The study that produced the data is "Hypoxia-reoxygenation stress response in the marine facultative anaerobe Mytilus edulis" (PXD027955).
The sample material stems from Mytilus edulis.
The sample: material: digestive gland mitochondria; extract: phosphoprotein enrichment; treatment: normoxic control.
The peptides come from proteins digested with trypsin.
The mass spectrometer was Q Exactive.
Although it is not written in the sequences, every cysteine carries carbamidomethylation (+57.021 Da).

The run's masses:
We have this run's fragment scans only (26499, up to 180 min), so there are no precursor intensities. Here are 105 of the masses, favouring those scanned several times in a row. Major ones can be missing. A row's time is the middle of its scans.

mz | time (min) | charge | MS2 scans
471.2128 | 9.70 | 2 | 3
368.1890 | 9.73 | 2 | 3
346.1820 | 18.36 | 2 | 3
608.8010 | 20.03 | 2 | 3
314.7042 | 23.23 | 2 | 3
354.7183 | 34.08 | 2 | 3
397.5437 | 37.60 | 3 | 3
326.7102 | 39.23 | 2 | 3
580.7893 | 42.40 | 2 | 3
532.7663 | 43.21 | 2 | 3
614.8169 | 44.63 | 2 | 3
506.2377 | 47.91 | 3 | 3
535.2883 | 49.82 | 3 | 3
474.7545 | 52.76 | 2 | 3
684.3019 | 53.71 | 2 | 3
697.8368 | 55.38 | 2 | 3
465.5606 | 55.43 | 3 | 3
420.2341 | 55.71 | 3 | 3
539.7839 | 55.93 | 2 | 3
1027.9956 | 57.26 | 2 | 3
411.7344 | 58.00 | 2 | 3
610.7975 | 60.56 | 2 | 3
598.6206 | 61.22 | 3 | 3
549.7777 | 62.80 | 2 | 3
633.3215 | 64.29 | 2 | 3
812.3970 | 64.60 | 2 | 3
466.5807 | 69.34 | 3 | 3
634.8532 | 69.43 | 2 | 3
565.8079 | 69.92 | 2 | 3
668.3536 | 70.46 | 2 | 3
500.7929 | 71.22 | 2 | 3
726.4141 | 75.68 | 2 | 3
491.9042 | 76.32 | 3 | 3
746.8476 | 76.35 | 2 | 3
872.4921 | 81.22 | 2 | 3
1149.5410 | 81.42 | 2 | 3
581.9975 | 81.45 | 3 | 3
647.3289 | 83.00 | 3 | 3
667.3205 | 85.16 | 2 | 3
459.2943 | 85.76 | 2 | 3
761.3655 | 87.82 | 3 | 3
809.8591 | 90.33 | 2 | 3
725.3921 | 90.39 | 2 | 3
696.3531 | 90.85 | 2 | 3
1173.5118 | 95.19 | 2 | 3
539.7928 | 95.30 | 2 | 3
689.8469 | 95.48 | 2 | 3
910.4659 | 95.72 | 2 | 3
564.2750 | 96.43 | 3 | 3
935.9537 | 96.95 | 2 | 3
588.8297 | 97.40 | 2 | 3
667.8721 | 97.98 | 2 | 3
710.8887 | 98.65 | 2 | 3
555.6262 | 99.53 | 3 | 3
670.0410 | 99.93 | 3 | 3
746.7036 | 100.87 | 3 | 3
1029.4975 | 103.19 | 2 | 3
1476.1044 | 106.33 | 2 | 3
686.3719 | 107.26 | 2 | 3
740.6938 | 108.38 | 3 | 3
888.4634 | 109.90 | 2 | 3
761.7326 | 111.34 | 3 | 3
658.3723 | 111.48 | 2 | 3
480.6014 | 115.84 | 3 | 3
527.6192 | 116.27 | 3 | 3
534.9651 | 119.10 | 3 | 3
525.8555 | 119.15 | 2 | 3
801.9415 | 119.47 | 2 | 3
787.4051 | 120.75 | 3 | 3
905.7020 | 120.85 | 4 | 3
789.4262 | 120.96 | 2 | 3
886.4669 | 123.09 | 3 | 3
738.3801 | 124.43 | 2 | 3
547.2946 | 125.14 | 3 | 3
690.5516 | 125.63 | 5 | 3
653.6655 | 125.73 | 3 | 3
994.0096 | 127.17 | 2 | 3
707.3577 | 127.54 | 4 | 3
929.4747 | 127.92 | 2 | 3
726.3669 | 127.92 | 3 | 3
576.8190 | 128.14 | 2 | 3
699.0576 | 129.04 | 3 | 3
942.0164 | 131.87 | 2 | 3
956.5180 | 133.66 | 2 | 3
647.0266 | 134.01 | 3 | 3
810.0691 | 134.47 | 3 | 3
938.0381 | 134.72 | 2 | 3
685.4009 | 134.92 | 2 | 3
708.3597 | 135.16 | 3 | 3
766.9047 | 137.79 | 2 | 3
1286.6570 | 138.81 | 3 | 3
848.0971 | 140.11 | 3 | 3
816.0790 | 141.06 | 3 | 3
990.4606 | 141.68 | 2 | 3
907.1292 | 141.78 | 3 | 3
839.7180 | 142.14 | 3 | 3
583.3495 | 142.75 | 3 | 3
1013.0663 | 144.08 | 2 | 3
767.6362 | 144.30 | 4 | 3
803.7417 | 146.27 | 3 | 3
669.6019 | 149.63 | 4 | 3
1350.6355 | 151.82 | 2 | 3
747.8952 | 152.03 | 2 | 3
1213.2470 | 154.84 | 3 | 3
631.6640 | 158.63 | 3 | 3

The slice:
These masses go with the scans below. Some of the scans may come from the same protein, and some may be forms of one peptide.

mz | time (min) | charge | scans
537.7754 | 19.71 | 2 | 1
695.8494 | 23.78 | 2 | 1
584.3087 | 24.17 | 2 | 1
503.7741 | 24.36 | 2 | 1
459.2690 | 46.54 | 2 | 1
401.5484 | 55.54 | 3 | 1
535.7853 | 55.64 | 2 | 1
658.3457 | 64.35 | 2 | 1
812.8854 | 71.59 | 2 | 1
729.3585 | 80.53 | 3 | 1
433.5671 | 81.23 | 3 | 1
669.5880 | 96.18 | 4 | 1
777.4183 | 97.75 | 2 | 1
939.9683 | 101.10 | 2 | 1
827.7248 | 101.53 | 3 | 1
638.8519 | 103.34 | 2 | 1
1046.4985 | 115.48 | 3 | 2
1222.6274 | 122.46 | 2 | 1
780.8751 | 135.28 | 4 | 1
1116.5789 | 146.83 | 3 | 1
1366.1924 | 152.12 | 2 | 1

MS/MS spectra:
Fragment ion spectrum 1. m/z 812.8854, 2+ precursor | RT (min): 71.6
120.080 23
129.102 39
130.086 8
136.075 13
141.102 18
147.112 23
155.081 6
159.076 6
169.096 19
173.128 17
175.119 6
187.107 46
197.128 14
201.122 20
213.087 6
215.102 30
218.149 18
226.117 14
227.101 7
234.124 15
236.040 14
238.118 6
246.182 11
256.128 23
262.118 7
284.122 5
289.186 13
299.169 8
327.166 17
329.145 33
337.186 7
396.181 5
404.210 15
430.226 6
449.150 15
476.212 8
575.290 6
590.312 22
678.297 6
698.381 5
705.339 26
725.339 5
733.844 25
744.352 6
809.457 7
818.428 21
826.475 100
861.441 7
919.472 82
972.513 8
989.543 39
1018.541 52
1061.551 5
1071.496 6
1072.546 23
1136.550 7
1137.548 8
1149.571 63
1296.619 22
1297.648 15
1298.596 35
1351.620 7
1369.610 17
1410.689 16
Peptide: DVNFCYPTRPEVK - strong
Fragment ions:
147.112	y1
246.182	y2
826.475	y7
989.543	y8
1149.571	y9
575.290	y9++
1296.619	y10
1410.689	y11
215.102	b2
329.145	b3
476.212	b4
129.102	y1-H2O
130.086	y1-NH3
809.457	y7-NH3
972.513	y8-NH3
187.107	a2
120.080	imm. F
136.075	imm. Y

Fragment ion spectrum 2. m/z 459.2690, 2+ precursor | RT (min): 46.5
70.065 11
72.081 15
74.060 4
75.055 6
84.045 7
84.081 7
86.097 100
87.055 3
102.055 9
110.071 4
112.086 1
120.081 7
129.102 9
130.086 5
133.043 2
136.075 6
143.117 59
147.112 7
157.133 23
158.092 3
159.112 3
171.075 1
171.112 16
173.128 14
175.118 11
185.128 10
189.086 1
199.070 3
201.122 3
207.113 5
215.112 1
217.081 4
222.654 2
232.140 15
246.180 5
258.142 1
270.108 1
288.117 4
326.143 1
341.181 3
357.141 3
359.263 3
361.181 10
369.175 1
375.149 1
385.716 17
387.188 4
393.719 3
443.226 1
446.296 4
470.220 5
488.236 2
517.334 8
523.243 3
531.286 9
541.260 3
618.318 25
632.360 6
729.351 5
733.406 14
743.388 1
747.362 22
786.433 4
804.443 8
Peptide: LATDASLVK - very strong
Fragment ions:
147.112	y1
246.180	y2
359.263	y3
446.296	y4
517.334	y5
632.360	y6
733.406	y7
804.443	y8
185.128	b2
129.102	y1-H2O
130.086	y1-NH3
786.433	y8-H2O
393.719	y8-H2O++
541.260	b6-H2O
157.133	a2
270.108	ATD-H2O internal
288.117	ATD internal
375.149	TDAS internal
72.081	imm. V
74.060	imm. T
84.081	imm. K-NH3
86.097	imm. L/I
Further peaks fit a co-eluting peptide: GIESAVEGR, charge 2, m/z 459.24; its peaks: b2 171.112, y1 175.118, y2 232.140, y3 361.181, b4 387.188, y5 531.286, y6 618.318, y7 747.362

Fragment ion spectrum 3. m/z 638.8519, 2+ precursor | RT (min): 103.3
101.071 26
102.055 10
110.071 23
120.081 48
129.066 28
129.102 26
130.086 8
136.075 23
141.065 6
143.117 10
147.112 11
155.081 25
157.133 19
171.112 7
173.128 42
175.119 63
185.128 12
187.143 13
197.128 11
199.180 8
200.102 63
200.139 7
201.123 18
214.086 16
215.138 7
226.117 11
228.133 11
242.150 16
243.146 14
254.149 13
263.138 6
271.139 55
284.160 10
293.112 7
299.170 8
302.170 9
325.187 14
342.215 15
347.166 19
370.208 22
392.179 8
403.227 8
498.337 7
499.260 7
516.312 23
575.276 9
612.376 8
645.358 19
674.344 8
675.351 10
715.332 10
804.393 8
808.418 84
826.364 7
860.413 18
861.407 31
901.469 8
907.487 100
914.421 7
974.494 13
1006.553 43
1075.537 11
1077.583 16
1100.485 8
Peptide: GAAAVVYEIIDR - strong
Fragment ions:
175.119	y1
403.227	y3
516.312	y4
645.358	y5
808.418	y6
907.487	y7
1006.553	y8
1077.583	y9
129.066	b2
200.102	b3
271.139	b4
370.208	b5
101.071	a2
243.146	a4
342.215	a5
143.117	AV-CO internal
171.112	AV internal
242.150	AAV internal
263.138	VY internal
293.112	YE internal
392.179	VYE internal
102.055	imm. E
136.075	imm. Y
Further peaks fit a co-eluting peptide: SLTLGEVLDGDR, charge 2, m/z 637.83; its peaks: b2 201.123, b3 302.170, y3 347.166, y5 575.276, y6 674.344, y8 860.413

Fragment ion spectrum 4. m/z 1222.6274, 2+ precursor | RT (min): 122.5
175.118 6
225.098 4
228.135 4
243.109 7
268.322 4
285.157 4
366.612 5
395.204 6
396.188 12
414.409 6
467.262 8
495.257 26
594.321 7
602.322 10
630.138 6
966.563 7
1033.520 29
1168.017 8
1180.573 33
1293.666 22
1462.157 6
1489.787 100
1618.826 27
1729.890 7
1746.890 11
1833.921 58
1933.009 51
Peptide: QNIGVVSQEPVLFGCTIAENIR - very strong
Fragment ions:
175.118	y1
602.322	y5
1033.520	y9
1180.573	y10
1293.666	y11
1489.787	y13
1618.826	y14
1746.890	y15
1833.921	y16
1933.009	y17
243.109	b2
1729.890	b16
225.098	b2-H2O
395.204	b4-H2O
396.188	b4-NH3
495.257	b5-NH3
594.321	b6-NH3
228.135	NI internal
285.157	NIG internal

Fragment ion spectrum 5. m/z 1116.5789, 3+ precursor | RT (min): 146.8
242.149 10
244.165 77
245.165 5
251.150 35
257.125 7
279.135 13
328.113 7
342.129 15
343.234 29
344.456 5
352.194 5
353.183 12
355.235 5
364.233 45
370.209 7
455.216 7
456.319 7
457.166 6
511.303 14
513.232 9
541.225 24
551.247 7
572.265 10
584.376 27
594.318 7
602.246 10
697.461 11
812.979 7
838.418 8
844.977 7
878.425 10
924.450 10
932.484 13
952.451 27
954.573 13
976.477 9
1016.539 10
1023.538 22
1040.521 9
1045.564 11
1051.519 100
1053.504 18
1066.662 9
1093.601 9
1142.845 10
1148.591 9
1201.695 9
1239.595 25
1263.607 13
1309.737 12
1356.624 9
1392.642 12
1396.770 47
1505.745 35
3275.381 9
Peptide: LHLFPDDNVPDEIM[+15.9949]ANISDQIQQIQIVPK at M+1 - strong
Fragment ions:
244.165	y2
343.234	y3
456.319	y4
584.376	y5
697.461	y6
1066.662	y9
1309.737	y11
1396.770	y12
251.150	b2
364.233	b3
511.303	b4
838.418	b7
952.451	b8
1051.519	b9
1263.607	b11
1392.642	b12
242.149	QI internal
257.125	QQ internal
328.113	PDD internal
342.129	PDE internal
355.235	IQI internal
370.209	QIQ internal
455.216	PDEI internal
541.225	PDDNV internal
602.246	PDEIM[+15.9949] internal

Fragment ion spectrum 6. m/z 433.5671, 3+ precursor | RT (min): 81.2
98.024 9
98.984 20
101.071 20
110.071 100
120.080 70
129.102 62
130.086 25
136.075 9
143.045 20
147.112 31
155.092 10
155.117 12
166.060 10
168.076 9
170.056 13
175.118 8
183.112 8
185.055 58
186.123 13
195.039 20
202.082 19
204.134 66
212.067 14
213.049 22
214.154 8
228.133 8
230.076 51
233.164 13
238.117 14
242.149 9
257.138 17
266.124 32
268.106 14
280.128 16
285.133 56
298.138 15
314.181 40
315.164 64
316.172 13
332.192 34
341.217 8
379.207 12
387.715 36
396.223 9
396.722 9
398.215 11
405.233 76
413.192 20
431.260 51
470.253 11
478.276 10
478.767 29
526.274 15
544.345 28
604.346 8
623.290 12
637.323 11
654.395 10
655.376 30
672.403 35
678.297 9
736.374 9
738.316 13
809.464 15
Peptide: DNLFHQIVQGK - very strong
Fragment ions:
147.112	y1
204.134	y2
332.192	y3
431.260	y4
544.345	y5
672.403	y6
809.464	y7
405.233	y7++
478.767	y8++
230.076	b2
129.102	y1-H2O
130.086	y1-NH3
186.123	y2-H2O
314.181	y3-H2O
655.376	y6-NH3
396.722	y7-NH3++
470.253	y8-NH3++
212.067	b2-H2O
213.049	b2-NH3
738.316	b6-NH3
202.082	a2
315.164	a3
214.154	QI-CO internal
228.133	NL internal
242.149	QI internal
257.138	FH-CO internal
266.124	HQ internal
285.133	FH internal
341.217	QIV internal
379.207	HQI internal
398.215	LFH internal
413.192	FHQ internal
478.276	HQIV internal
526.274	LFHQ internal
101.071	imm. Q
110.071	imm. H
120.080	imm. F

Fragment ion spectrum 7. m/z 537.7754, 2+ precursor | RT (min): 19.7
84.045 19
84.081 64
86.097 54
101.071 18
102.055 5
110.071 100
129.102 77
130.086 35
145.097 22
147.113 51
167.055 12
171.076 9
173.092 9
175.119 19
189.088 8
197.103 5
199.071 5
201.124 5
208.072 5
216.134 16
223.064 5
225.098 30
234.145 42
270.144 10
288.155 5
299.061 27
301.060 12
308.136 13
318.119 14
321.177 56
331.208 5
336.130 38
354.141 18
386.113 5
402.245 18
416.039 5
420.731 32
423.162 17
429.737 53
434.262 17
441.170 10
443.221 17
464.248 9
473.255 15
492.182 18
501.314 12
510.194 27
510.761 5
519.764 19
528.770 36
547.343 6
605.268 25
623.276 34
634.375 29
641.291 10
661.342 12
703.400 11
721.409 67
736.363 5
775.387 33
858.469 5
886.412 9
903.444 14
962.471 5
Peptide: ESHSSLLSSK - very strong
Fragment ions:
147.113	y1
234.145	y2
321.177	y3
434.262	y4
547.343	y5
634.375	y6
721.409	y7
858.469	y8
429.737	y8++
473.255	y9++
354.141	b3
441.170	b4
641.291	b6
129.102	y1-H2O
130.086	y1-NH3
216.134	y2-H2O
703.400	y7-H2O
420.731	y8-H2O++
464.248	y9-H2O++
199.071	b2-H2O
336.130	b3-H2O
423.162	b4-H2O
510.194	b5-H2O
623.276	b6-H2O
736.363	b7-H2O
102.055	a1
189.088	a2
528.770	p-H2O++
197.103	SH-CO internal
201.124	SL internal
225.098	SH internal
270.144	SSL-H2O internal
288.155	SSL internal
84.045	imm. E-H2O
84.081	imm. K-NH3
86.097	imm. L/I
110.071	imm. H
Further peaks fit a co-eluting peptide: TAQNCVAGVR, charge 2, m/z 538.27; its peaks: b2 173.092, y1 175.119, y3 331.208, y4 402.245, y5 501.314, y6 661.342, y7 775.387, y8 903.444

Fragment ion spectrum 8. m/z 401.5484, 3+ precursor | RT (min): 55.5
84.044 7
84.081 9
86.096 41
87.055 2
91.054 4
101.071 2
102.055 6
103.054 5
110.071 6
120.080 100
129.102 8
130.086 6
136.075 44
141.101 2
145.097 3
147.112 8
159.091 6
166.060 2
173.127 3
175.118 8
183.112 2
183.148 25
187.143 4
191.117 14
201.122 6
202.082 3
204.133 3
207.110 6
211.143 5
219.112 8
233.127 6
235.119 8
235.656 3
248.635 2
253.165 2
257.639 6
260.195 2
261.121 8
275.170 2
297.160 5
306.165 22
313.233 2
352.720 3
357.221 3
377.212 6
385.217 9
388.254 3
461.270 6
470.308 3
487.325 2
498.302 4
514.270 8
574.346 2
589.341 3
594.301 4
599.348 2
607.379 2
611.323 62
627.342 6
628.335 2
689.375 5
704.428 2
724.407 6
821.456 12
Peptide: FAYPIPHTTR - very strong
Fragment ions:
175.118	y1
377.212	y3
514.270	y4
257.639	y4++
611.323	y5
306.165	y5++
724.407	y6
821.456	y7
219.112	b2
248.635	y4-H2O++
594.301	y5-NH3
297.160	y5-H2O++
191.117	a2
183.148	PI-CO internal
211.143	PI internal
233.127	YP-CO internal
235.119	PH internal
261.121	YP internal
86.096	imm. L/I
110.071	imm. H
120.080	imm. F
136.075	imm. Y

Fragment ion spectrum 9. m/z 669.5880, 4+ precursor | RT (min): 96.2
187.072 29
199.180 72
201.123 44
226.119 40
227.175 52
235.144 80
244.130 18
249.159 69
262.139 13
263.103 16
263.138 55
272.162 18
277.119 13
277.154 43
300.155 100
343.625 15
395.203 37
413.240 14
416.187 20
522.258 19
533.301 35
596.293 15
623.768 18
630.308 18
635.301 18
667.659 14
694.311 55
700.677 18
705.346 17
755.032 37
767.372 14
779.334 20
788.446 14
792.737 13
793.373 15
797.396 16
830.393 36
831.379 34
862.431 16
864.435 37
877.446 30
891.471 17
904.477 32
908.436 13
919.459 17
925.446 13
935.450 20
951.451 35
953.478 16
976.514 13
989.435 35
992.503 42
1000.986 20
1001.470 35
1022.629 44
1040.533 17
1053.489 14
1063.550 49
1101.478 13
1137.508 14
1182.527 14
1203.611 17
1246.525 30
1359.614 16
Peptide: ADIIYVVDKGEIIEQGTHGDLM[+15.9949]DK - very strong
Fragment ions:
262.139	y2
522.258	y4
694.311	y6
831.379	y7
416.187	y7++
989.435	y9
1246.525	y11
623.768	y11++
1359.614	y12
596.293	y16+++
951.451	y17++
1000.986	y18++
667.659	y18+++
700.677	y19+++
755.032	y20+++
792.737	y21+++
187.072	b2
300.155	b3
413.240	b4
1203.611	b11
244.130	y2-H2O
630.308	y6-CH4SO
767.372	y7-CH4SO
1053.489	y10-CH4SO
272.162	a3

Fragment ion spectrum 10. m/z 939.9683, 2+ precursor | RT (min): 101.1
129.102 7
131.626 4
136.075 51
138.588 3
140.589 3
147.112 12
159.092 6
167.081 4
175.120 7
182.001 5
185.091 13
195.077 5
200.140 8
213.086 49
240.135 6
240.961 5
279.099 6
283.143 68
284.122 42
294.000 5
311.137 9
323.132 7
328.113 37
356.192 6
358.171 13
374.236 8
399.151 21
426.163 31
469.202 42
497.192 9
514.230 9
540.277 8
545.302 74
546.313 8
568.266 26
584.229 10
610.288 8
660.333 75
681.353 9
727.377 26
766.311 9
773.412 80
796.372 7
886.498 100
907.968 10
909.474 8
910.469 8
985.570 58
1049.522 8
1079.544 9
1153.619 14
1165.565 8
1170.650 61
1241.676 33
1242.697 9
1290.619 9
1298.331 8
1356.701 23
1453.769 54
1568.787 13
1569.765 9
Peptide: FYDPDAGQVLLDGNNIK - very strong
Fragment ions:
147.112	y1
374.236	y3
545.302	y5
660.333	y6
773.412	y7
886.498	y8
985.570	y9
1170.650	y11
1241.676	y12
1356.701	y13
1453.769	y14
727.377	y14++
1568.787	y15
311.137	b2
426.163	b3
766.311	b7
129.102	y1-H2O
1153.619	y11-NH3
283.143	a2
185.091	DP-CO internal
213.086	DP internal
279.099	YD internal
284.122	PDA internal
328.113	DPD internal
356.192	AGQV internal
399.151	DPDA internal
469.202	PDAGQ internal
568.266	PDAGQV internal
136.075	imm. Y

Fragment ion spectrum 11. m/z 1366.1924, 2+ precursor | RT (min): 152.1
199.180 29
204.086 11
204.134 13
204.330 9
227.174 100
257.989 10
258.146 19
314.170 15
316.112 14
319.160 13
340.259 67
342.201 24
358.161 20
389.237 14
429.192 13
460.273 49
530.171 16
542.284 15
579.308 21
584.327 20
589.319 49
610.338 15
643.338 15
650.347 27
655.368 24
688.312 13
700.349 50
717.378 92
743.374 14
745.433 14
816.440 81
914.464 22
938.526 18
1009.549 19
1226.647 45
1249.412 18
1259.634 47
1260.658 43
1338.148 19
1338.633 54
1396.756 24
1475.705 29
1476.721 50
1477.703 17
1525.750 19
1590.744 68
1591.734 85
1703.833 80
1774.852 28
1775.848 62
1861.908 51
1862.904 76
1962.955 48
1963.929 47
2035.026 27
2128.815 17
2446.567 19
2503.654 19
Peptide: ILLLDEATSALDSESENIVQEALEK at M+1 - strong
Fragment ions:
389.237	y3
460.273	y4
589.319	y5
717.378	y6
816.440	y7
1259.634	y11
1475.705	y13
1590.744	y14
1703.833	y15
1774.852	y16
1861.908	y17
1962.955	y18
227.174	b2
340.259	b3
258.146	y2-H2O
700.349	y6-NH3
938.526	b9-H2O
1009.549	b10-H2O
199.180	a2
314.170	EAL internal
316.112	DEA internal
342.201	LLD internal
358.161	LDE internal
1591.734	y14 13C
1775.848	y16 13C
1862.904	y17 13C

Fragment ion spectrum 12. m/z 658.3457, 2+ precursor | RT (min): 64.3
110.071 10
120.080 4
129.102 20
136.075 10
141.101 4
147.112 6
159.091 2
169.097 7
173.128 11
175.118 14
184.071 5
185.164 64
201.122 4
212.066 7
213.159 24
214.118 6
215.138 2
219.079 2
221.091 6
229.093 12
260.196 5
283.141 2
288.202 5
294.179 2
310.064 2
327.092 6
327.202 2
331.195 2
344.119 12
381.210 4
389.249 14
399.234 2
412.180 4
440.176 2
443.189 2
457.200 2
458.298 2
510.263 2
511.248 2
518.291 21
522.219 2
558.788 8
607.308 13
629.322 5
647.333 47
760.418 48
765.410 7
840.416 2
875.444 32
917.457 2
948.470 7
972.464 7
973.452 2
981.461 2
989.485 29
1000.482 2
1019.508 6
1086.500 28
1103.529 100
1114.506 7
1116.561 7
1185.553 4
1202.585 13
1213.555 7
Peptide: IVNNDIEETIR - very strong
Fragment ions:
175.118	y1
288.202	y2
389.249	y3
518.291	y4
647.333	y5
760.418	y6
875.444	y7
989.485	y8
1103.529	y9
1202.585	y10
213.159	b2
327.202	b3
629.322	y5-H2O
972.464	y8-NH3
1086.500	y9-NH3
185.164	a2
214.118	VN internal
215.138	TI internal
229.093	NN internal
344.119	NND internal
443.189	VNND internal
457.200	NNDI internal

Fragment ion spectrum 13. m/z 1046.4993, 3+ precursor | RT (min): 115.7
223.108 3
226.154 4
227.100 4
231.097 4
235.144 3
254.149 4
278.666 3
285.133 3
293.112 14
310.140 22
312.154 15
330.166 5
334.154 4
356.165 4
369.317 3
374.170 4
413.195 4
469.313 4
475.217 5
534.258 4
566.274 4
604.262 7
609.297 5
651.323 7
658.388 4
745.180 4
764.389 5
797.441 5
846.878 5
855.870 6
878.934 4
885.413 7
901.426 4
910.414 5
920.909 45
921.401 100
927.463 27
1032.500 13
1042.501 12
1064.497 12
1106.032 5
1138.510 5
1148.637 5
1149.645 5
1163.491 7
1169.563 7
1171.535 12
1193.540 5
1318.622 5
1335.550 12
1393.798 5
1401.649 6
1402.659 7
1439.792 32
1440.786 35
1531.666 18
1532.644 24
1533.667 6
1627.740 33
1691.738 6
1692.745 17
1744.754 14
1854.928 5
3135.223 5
Peptide: ETVYEIQFHAVKPEFM[+15.9949]EDYLNQFSR at M+1 - moderate or ETVYEIQ[+0.9840]FHAVKPEFM[+15.9949]EDYLNQFSR - very weak
Fragment ions, assuming the first:
651.323	y5
927.463	y7
1042.501	y8
1171.535	y9
1691.738	y13
910.414	y14++
231.097	b2
330.166	b3
1401.649	y11-CH4SO
1627.740	y13-CH4SO
312.154	b3-H2O
475.217	b4-H2O
604.262	b5-H2O
1402.659	y11-CH4SO 13C
1692.745	y13 13C

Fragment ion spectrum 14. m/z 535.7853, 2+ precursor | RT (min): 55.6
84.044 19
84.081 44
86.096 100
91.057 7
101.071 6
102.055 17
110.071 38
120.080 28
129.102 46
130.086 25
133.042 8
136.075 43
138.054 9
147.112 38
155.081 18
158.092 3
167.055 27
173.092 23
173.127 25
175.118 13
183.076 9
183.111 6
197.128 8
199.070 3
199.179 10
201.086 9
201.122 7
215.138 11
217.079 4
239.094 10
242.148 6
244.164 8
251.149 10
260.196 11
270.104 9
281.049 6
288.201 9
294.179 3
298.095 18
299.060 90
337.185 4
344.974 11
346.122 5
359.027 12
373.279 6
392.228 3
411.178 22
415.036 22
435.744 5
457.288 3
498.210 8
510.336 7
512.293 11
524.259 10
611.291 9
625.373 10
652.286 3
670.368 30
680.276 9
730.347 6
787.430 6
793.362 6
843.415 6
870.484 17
Peptide: EASICHLLK - very strong
Fragment ions:
147.112	y1
260.196	y2
373.279	y3
510.336	y4
670.368	y5
392.228	y6++
870.484	y7
435.744	y7++
201.086	b2
129.102	y1-H2O
130.086	y1-NH3
183.076	b2-H2O
270.104	b3-H2O
680.276	b6-H2O
793.362	b7-H2O
102.055	a1
173.092	a2
411.178	ICH internal
498.210	SICH internal
524.259	ICHL internal
84.044	imm. E-H2O
84.081	imm. K-NH3
86.096	imm. L/I
110.071	imm. H
133.042	imm. C(cam)

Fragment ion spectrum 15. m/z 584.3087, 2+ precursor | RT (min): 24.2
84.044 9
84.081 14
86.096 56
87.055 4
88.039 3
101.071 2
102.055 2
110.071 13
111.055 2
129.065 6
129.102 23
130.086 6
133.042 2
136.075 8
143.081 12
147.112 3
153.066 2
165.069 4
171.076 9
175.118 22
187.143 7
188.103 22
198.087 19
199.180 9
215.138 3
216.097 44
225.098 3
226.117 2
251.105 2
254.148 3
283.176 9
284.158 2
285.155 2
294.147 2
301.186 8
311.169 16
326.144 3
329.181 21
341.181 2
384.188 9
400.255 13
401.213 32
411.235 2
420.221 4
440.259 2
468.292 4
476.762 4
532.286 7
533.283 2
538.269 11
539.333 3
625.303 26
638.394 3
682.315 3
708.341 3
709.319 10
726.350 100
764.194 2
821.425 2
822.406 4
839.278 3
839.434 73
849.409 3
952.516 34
Peptide: NTLITSHPER - very strong
Fragment ions:
175.118	y1
401.213	y3
538.269	y4
625.303	y5
726.350	y6
839.434	y7
420.221	y7++
952.516	y8
476.762	y8++
216.097	b2
329.181	b3
384.188	y3-NH3
708.341	y6-H2O
709.319	y6-NH3
821.425	y7-H2O
822.406	y7-NH3
198.087	b2-H2O
311.169	b3-H2O
87.055	a1
188.103	a2
301.186	a3
187.143	TL-CO internal
215.138	TL internal
225.098	SH internal
326.144	TSH internal
84.044	imm. E-H2O
86.096	imm. L/I
102.055	imm. E
110.071	imm. H

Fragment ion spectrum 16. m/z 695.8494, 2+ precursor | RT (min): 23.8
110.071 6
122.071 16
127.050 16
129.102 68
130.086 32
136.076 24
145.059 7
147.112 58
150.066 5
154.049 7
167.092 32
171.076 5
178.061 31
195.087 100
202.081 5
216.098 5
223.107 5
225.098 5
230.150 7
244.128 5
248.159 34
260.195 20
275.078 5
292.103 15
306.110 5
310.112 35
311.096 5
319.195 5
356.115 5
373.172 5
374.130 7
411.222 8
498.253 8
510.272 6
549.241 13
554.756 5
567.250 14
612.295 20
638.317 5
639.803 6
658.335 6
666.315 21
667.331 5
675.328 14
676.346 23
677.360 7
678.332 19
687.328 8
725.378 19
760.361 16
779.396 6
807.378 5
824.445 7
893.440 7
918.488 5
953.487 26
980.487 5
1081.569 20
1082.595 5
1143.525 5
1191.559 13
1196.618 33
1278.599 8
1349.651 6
Peptide: GHDKEVLNSYTK - very strong
Fragment ions:
147.112	y1
248.159	y2
411.222	y3
498.253	y4
612.295	y5
725.378	y6
824.445	y7
953.487	y8
1081.569	y9
1196.618	y10
667.331	y11++
195.087	b2
310.112	b3
567.250	b5
666.315	b6
779.396	b7
893.440	b8
980.487	b9
1143.525	b10
129.102	y1-H2O
130.086	y1-NH3
230.150	y2-H2O
658.335	y11-H2O++
292.103	b3-H2O
549.241	b5-H2O
167.092	a2
687.328	p-NH3++
202.081	NS internal
244.128	DK internal
373.172	DKE internal
110.071	imm. H
136.076	imm. Y

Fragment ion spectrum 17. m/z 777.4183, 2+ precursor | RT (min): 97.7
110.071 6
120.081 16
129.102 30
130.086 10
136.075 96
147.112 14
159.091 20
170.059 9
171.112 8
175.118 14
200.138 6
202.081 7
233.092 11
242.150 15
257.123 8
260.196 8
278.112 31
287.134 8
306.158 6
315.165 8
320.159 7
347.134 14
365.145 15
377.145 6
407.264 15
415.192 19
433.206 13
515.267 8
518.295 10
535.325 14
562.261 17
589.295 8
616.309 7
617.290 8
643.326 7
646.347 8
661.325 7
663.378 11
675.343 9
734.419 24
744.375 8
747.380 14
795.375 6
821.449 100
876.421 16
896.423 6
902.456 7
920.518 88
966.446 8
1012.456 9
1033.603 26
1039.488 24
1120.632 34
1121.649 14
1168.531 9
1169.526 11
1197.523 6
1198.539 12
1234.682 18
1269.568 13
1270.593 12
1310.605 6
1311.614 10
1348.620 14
Peptide: GVYNSLVSAQQFIK - very strong
Fragment ions:
147.112	y1
260.196	y2
407.264	y3
535.325	y4
663.378	y5
734.419	y6
821.449	y7
920.518	y8
1033.603	y9
1120.632	y10
1234.682	y11
320.159	b3
130.086	y1-NH3
518.295	y4-NH3
616.309	b6-H2O
617.290	b6-NH3
129.102	a2
202.081	NS internal
257.123	QQ internal
278.112	YN internal
287.134	SAQ internal
315.165	NSL internal
347.134	YNS-H2O internal
365.145	YNS internal
415.192	SAQQ internal
120.081	imm. F
136.075	imm. Y

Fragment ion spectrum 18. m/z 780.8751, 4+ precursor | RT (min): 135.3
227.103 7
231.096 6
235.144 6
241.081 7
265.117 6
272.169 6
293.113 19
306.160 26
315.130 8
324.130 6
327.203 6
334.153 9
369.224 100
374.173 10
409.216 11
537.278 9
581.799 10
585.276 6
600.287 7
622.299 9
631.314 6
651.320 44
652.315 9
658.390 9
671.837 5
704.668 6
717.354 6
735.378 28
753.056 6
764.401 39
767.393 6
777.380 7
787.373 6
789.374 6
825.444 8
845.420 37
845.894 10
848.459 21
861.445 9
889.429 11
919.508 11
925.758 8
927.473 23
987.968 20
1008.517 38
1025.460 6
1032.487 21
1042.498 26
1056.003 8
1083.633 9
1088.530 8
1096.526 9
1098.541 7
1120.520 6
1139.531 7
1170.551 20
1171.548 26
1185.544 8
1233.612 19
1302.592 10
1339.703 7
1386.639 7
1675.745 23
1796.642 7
Peptide: ETVYEIQFHAVKPEFMEDYLNQFSR - strong
Fragment ions:
409.216	y3
537.278	y4
651.320	y5
764.401	y6
927.473	y7
1042.498	y8
1171.548	y9
1302.592	y10
1675.745	y13
1056.003	y17++
231.096	b2
1025.460	y8-NH3
1120.520	y18-H2O++
717.354	b6-H2O
845.420	b7-H2O
1170.551	b19-NH3++
374.173	PEF internal

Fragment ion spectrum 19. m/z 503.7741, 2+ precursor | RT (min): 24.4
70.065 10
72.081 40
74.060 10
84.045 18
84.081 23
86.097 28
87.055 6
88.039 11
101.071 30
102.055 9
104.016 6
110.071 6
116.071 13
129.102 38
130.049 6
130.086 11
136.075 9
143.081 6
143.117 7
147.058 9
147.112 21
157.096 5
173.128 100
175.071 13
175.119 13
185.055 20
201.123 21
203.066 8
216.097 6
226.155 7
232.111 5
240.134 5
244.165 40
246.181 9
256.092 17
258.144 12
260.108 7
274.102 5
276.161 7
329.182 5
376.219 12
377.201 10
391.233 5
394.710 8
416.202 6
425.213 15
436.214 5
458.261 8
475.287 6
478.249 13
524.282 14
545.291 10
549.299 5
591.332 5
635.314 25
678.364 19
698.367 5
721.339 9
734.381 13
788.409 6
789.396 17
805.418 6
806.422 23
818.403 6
Peptide: TVQSLTTEK - very strong
Fragment ions:
147.112	y1
377.201	y3
478.249	y4
591.332	y5
678.364	y6
806.422	y7
201.123	b2
329.182	b3
129.102	y1-H2O
130.086	y1-NH3
258.144	y2-H2O
788.409	y7-H2O
789.396	y7-NH3
394.710	y7-H2O++
74.060	a1
173.128	a2
216.097	QS internal
72.081	imm. V
84.045	imm. E-H2O
84.081	imm. K-NH3
86.097	imm. L/I
101.071	imm. Q
102.055	imm. E

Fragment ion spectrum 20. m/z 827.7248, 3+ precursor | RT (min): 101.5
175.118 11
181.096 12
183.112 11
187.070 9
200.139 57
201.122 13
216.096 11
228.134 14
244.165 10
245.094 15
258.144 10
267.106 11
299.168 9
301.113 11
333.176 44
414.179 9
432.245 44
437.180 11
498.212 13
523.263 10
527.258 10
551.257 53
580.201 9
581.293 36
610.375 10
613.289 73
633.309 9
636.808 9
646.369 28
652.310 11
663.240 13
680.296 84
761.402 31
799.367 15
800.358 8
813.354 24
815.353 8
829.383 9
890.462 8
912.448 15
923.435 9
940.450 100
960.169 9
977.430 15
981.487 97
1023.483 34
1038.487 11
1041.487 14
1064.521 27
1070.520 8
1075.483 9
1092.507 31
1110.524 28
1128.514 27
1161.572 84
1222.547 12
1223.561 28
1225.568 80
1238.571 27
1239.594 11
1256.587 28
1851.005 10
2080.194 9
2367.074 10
Peptide: DANIHEFITSQPM[+15.9949]GYDTIVGEK - very strong
Fragment ions:
333.176	y3
432.245	y4
646.369	y6
761.402	y7
981.487	y9
1225.568	y11
613.289	y11++
187.070	b2
301.113	b3
551.257	b5
680.296	b6
940.450	b8
1041.487	b9
1128.514	b10
1256.587	b11
258.144	y2-H2O
1064.521	y10-CH4SO
1161.572	y11-CH4SO
581.293	y11-CH4SO++
923.435	b8-NH3
1023.483	b9-H2O
1110.524	b10-H2O
1238.571	b11-H2O
523.263	a5
200.139	NI-CO internal
216.096	SQ internal
228.134	NI internal
245.094	PM[+15.9949] internal
267.106	HE internal
299.168	ANI internal
414.179	HEF internal
527.258	IHEF internal
580.201	PM[+15.9949]GYD internal

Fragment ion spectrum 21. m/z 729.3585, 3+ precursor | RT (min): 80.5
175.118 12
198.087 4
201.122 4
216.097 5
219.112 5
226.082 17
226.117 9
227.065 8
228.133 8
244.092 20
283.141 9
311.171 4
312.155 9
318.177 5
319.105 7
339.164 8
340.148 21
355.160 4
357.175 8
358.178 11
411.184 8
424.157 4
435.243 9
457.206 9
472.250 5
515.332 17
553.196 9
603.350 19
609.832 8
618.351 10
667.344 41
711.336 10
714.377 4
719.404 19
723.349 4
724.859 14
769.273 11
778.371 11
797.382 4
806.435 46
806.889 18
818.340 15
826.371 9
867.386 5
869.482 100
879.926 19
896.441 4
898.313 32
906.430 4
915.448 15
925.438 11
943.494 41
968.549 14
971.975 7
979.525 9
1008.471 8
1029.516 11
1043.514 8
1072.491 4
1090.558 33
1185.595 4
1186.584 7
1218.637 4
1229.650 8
Peptide: QDIAFYDDKFHSTGALTTR - very strong
Fragment ions:
175.118	y1
618.351	y6
719.404	y7
806.435	y8
943.494	y9
472.250	y9++
1090.558	y10
609.832	y11++
667.344	y12++
724.859	y13++
879.926	y15++
915.448	y16++
971.975	y17++
244.092	b2
357.175	b3
797.382	y14-H2O++
906.430	y16-H2O++
226.082	b2-H2O
227.065	b2-NH3
339.164	b3-H2O
340.148	b3-NH3
411.184	b4-NH3
216.097	a2
723.349	p-H2O+++
219.112	AF internal

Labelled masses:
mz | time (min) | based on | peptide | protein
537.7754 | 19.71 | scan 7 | ESHSSLLSSK | Protein NipSnap homolog 1,Protein NipSnap homolog 2,Protein NipSnap (A0A8S3R5M2)
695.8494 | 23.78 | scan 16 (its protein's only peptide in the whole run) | GHDKEVLNSYTK | Small ribosomal subunit protein uS10m (A0A8S3Q755) (rests on one peptide)
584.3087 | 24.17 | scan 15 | NTLITSHPER | Peripheral plasma membrane protein CASK (A0A8S3TPR1)
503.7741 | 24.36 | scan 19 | TVQSLTTEK | ABCB1 (A0A8S3SN35)
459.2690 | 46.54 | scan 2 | LATDASLVK | ABCB1 (A0A8S3SN35)
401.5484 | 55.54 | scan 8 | FAYPIPHTTR | Peripheral plasma membrane protein CASK (A0A8S3TPR1)
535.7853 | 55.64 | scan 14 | EASICHLLK | Peripheral plasma membrane protein CASK (A0A8S3TPR1)
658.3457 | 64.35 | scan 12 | IVNNDIEETIR | Peripheral plasma membrane protein CASK (A0A8S3TPR1)
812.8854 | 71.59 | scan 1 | DVNFCYPTRPEVK | ABCB1 (A0A8S3SN35)
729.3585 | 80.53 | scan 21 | QDIAFYDDKFHSTGALTTR | ABCB1 (A0A8S3SN35)
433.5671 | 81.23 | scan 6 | DNLFHQIVQGK | Peripheral plasma membrane protein CASK (A0A8S3TPR1)
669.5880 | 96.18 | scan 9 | ADIIYVVDKGEIIEQGTHGDLM[+15.9949]DK | ABCB1 (A0A8S3SN35)
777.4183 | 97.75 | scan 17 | GVYNSLVSAQQFIK | ABCB1 (A0A8S3SN35)
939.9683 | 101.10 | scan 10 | FYDPDAGQVLLDGNNIK | ABCB1 (A0A8S3SN35)
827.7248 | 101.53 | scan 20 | DANIHEFITSQPM[+15.9949]GYDTIVGEK | ABCB1 (A0A8S3SN35)
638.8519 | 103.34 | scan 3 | GAAAVVYEIIDR | ABCB1 (A0A8S3SN35)
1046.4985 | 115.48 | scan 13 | ETVYEIQFHAVKPEFM[+15.9949]EDYLNQFSR at M+1 (uncertain) | Protein NipSnap homolog 1,Protein NipSnap homolog 2,Protein NipSnap (A0A8S3R5M2)
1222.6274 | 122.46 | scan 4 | QNIGVVSQEPVLFGCTIAENIR | ABCB1 (A0A8S3SN35)
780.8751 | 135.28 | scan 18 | ETVYEIQFHAVKPEFMEDYLNQFSR | Protein NipSnap homolog 1,Protein NipSnap homolog 2,Protein NipSnap (A0A8S3R5M2)
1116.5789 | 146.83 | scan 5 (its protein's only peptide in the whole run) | LHLFPDDNVPDEIM[+15.9949]ANISDQIQQIQIVPK at M+1 | Large ribosomal subunit protein uL13m (A0A8S3PYX7) (rests on one peptide)
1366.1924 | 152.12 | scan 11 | ILLLDEATSALDSESENIVQEALEK at M+1 | ABCB1 (A0A8S3SN35)

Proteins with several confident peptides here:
- Scans 1, 2, 3, 4, 9, 10, 11, 17, 19, 20 and 21: 11 peptides of ABCB1 (MEDL_34698, A0A8S3SN35). These scans cover residues 175-186, 258-274, 283-304, 366-390, 410-433, 624-651, 731-739, 864-876, 975-996 and 1089-1102 of its 1102 residues.
- Scans 6, 8, 12, 14 and 15: 5 peptides of Peripheral plasma membrane protein CASK (MEDL_45082, A0A8S3TPR1). These scans cover residues 110-118, 272-282, 711-730 and 855-865 of its 887 residues.
- Scans 7, 13 and 18: 2 peptides of Protein NipSnap homolog 1,Protein NipSnap homolog 2,Protein NipSnap (MEDL_18451, A0A8S3R5M2). These scans cover residues 56-90 of its 280 residues.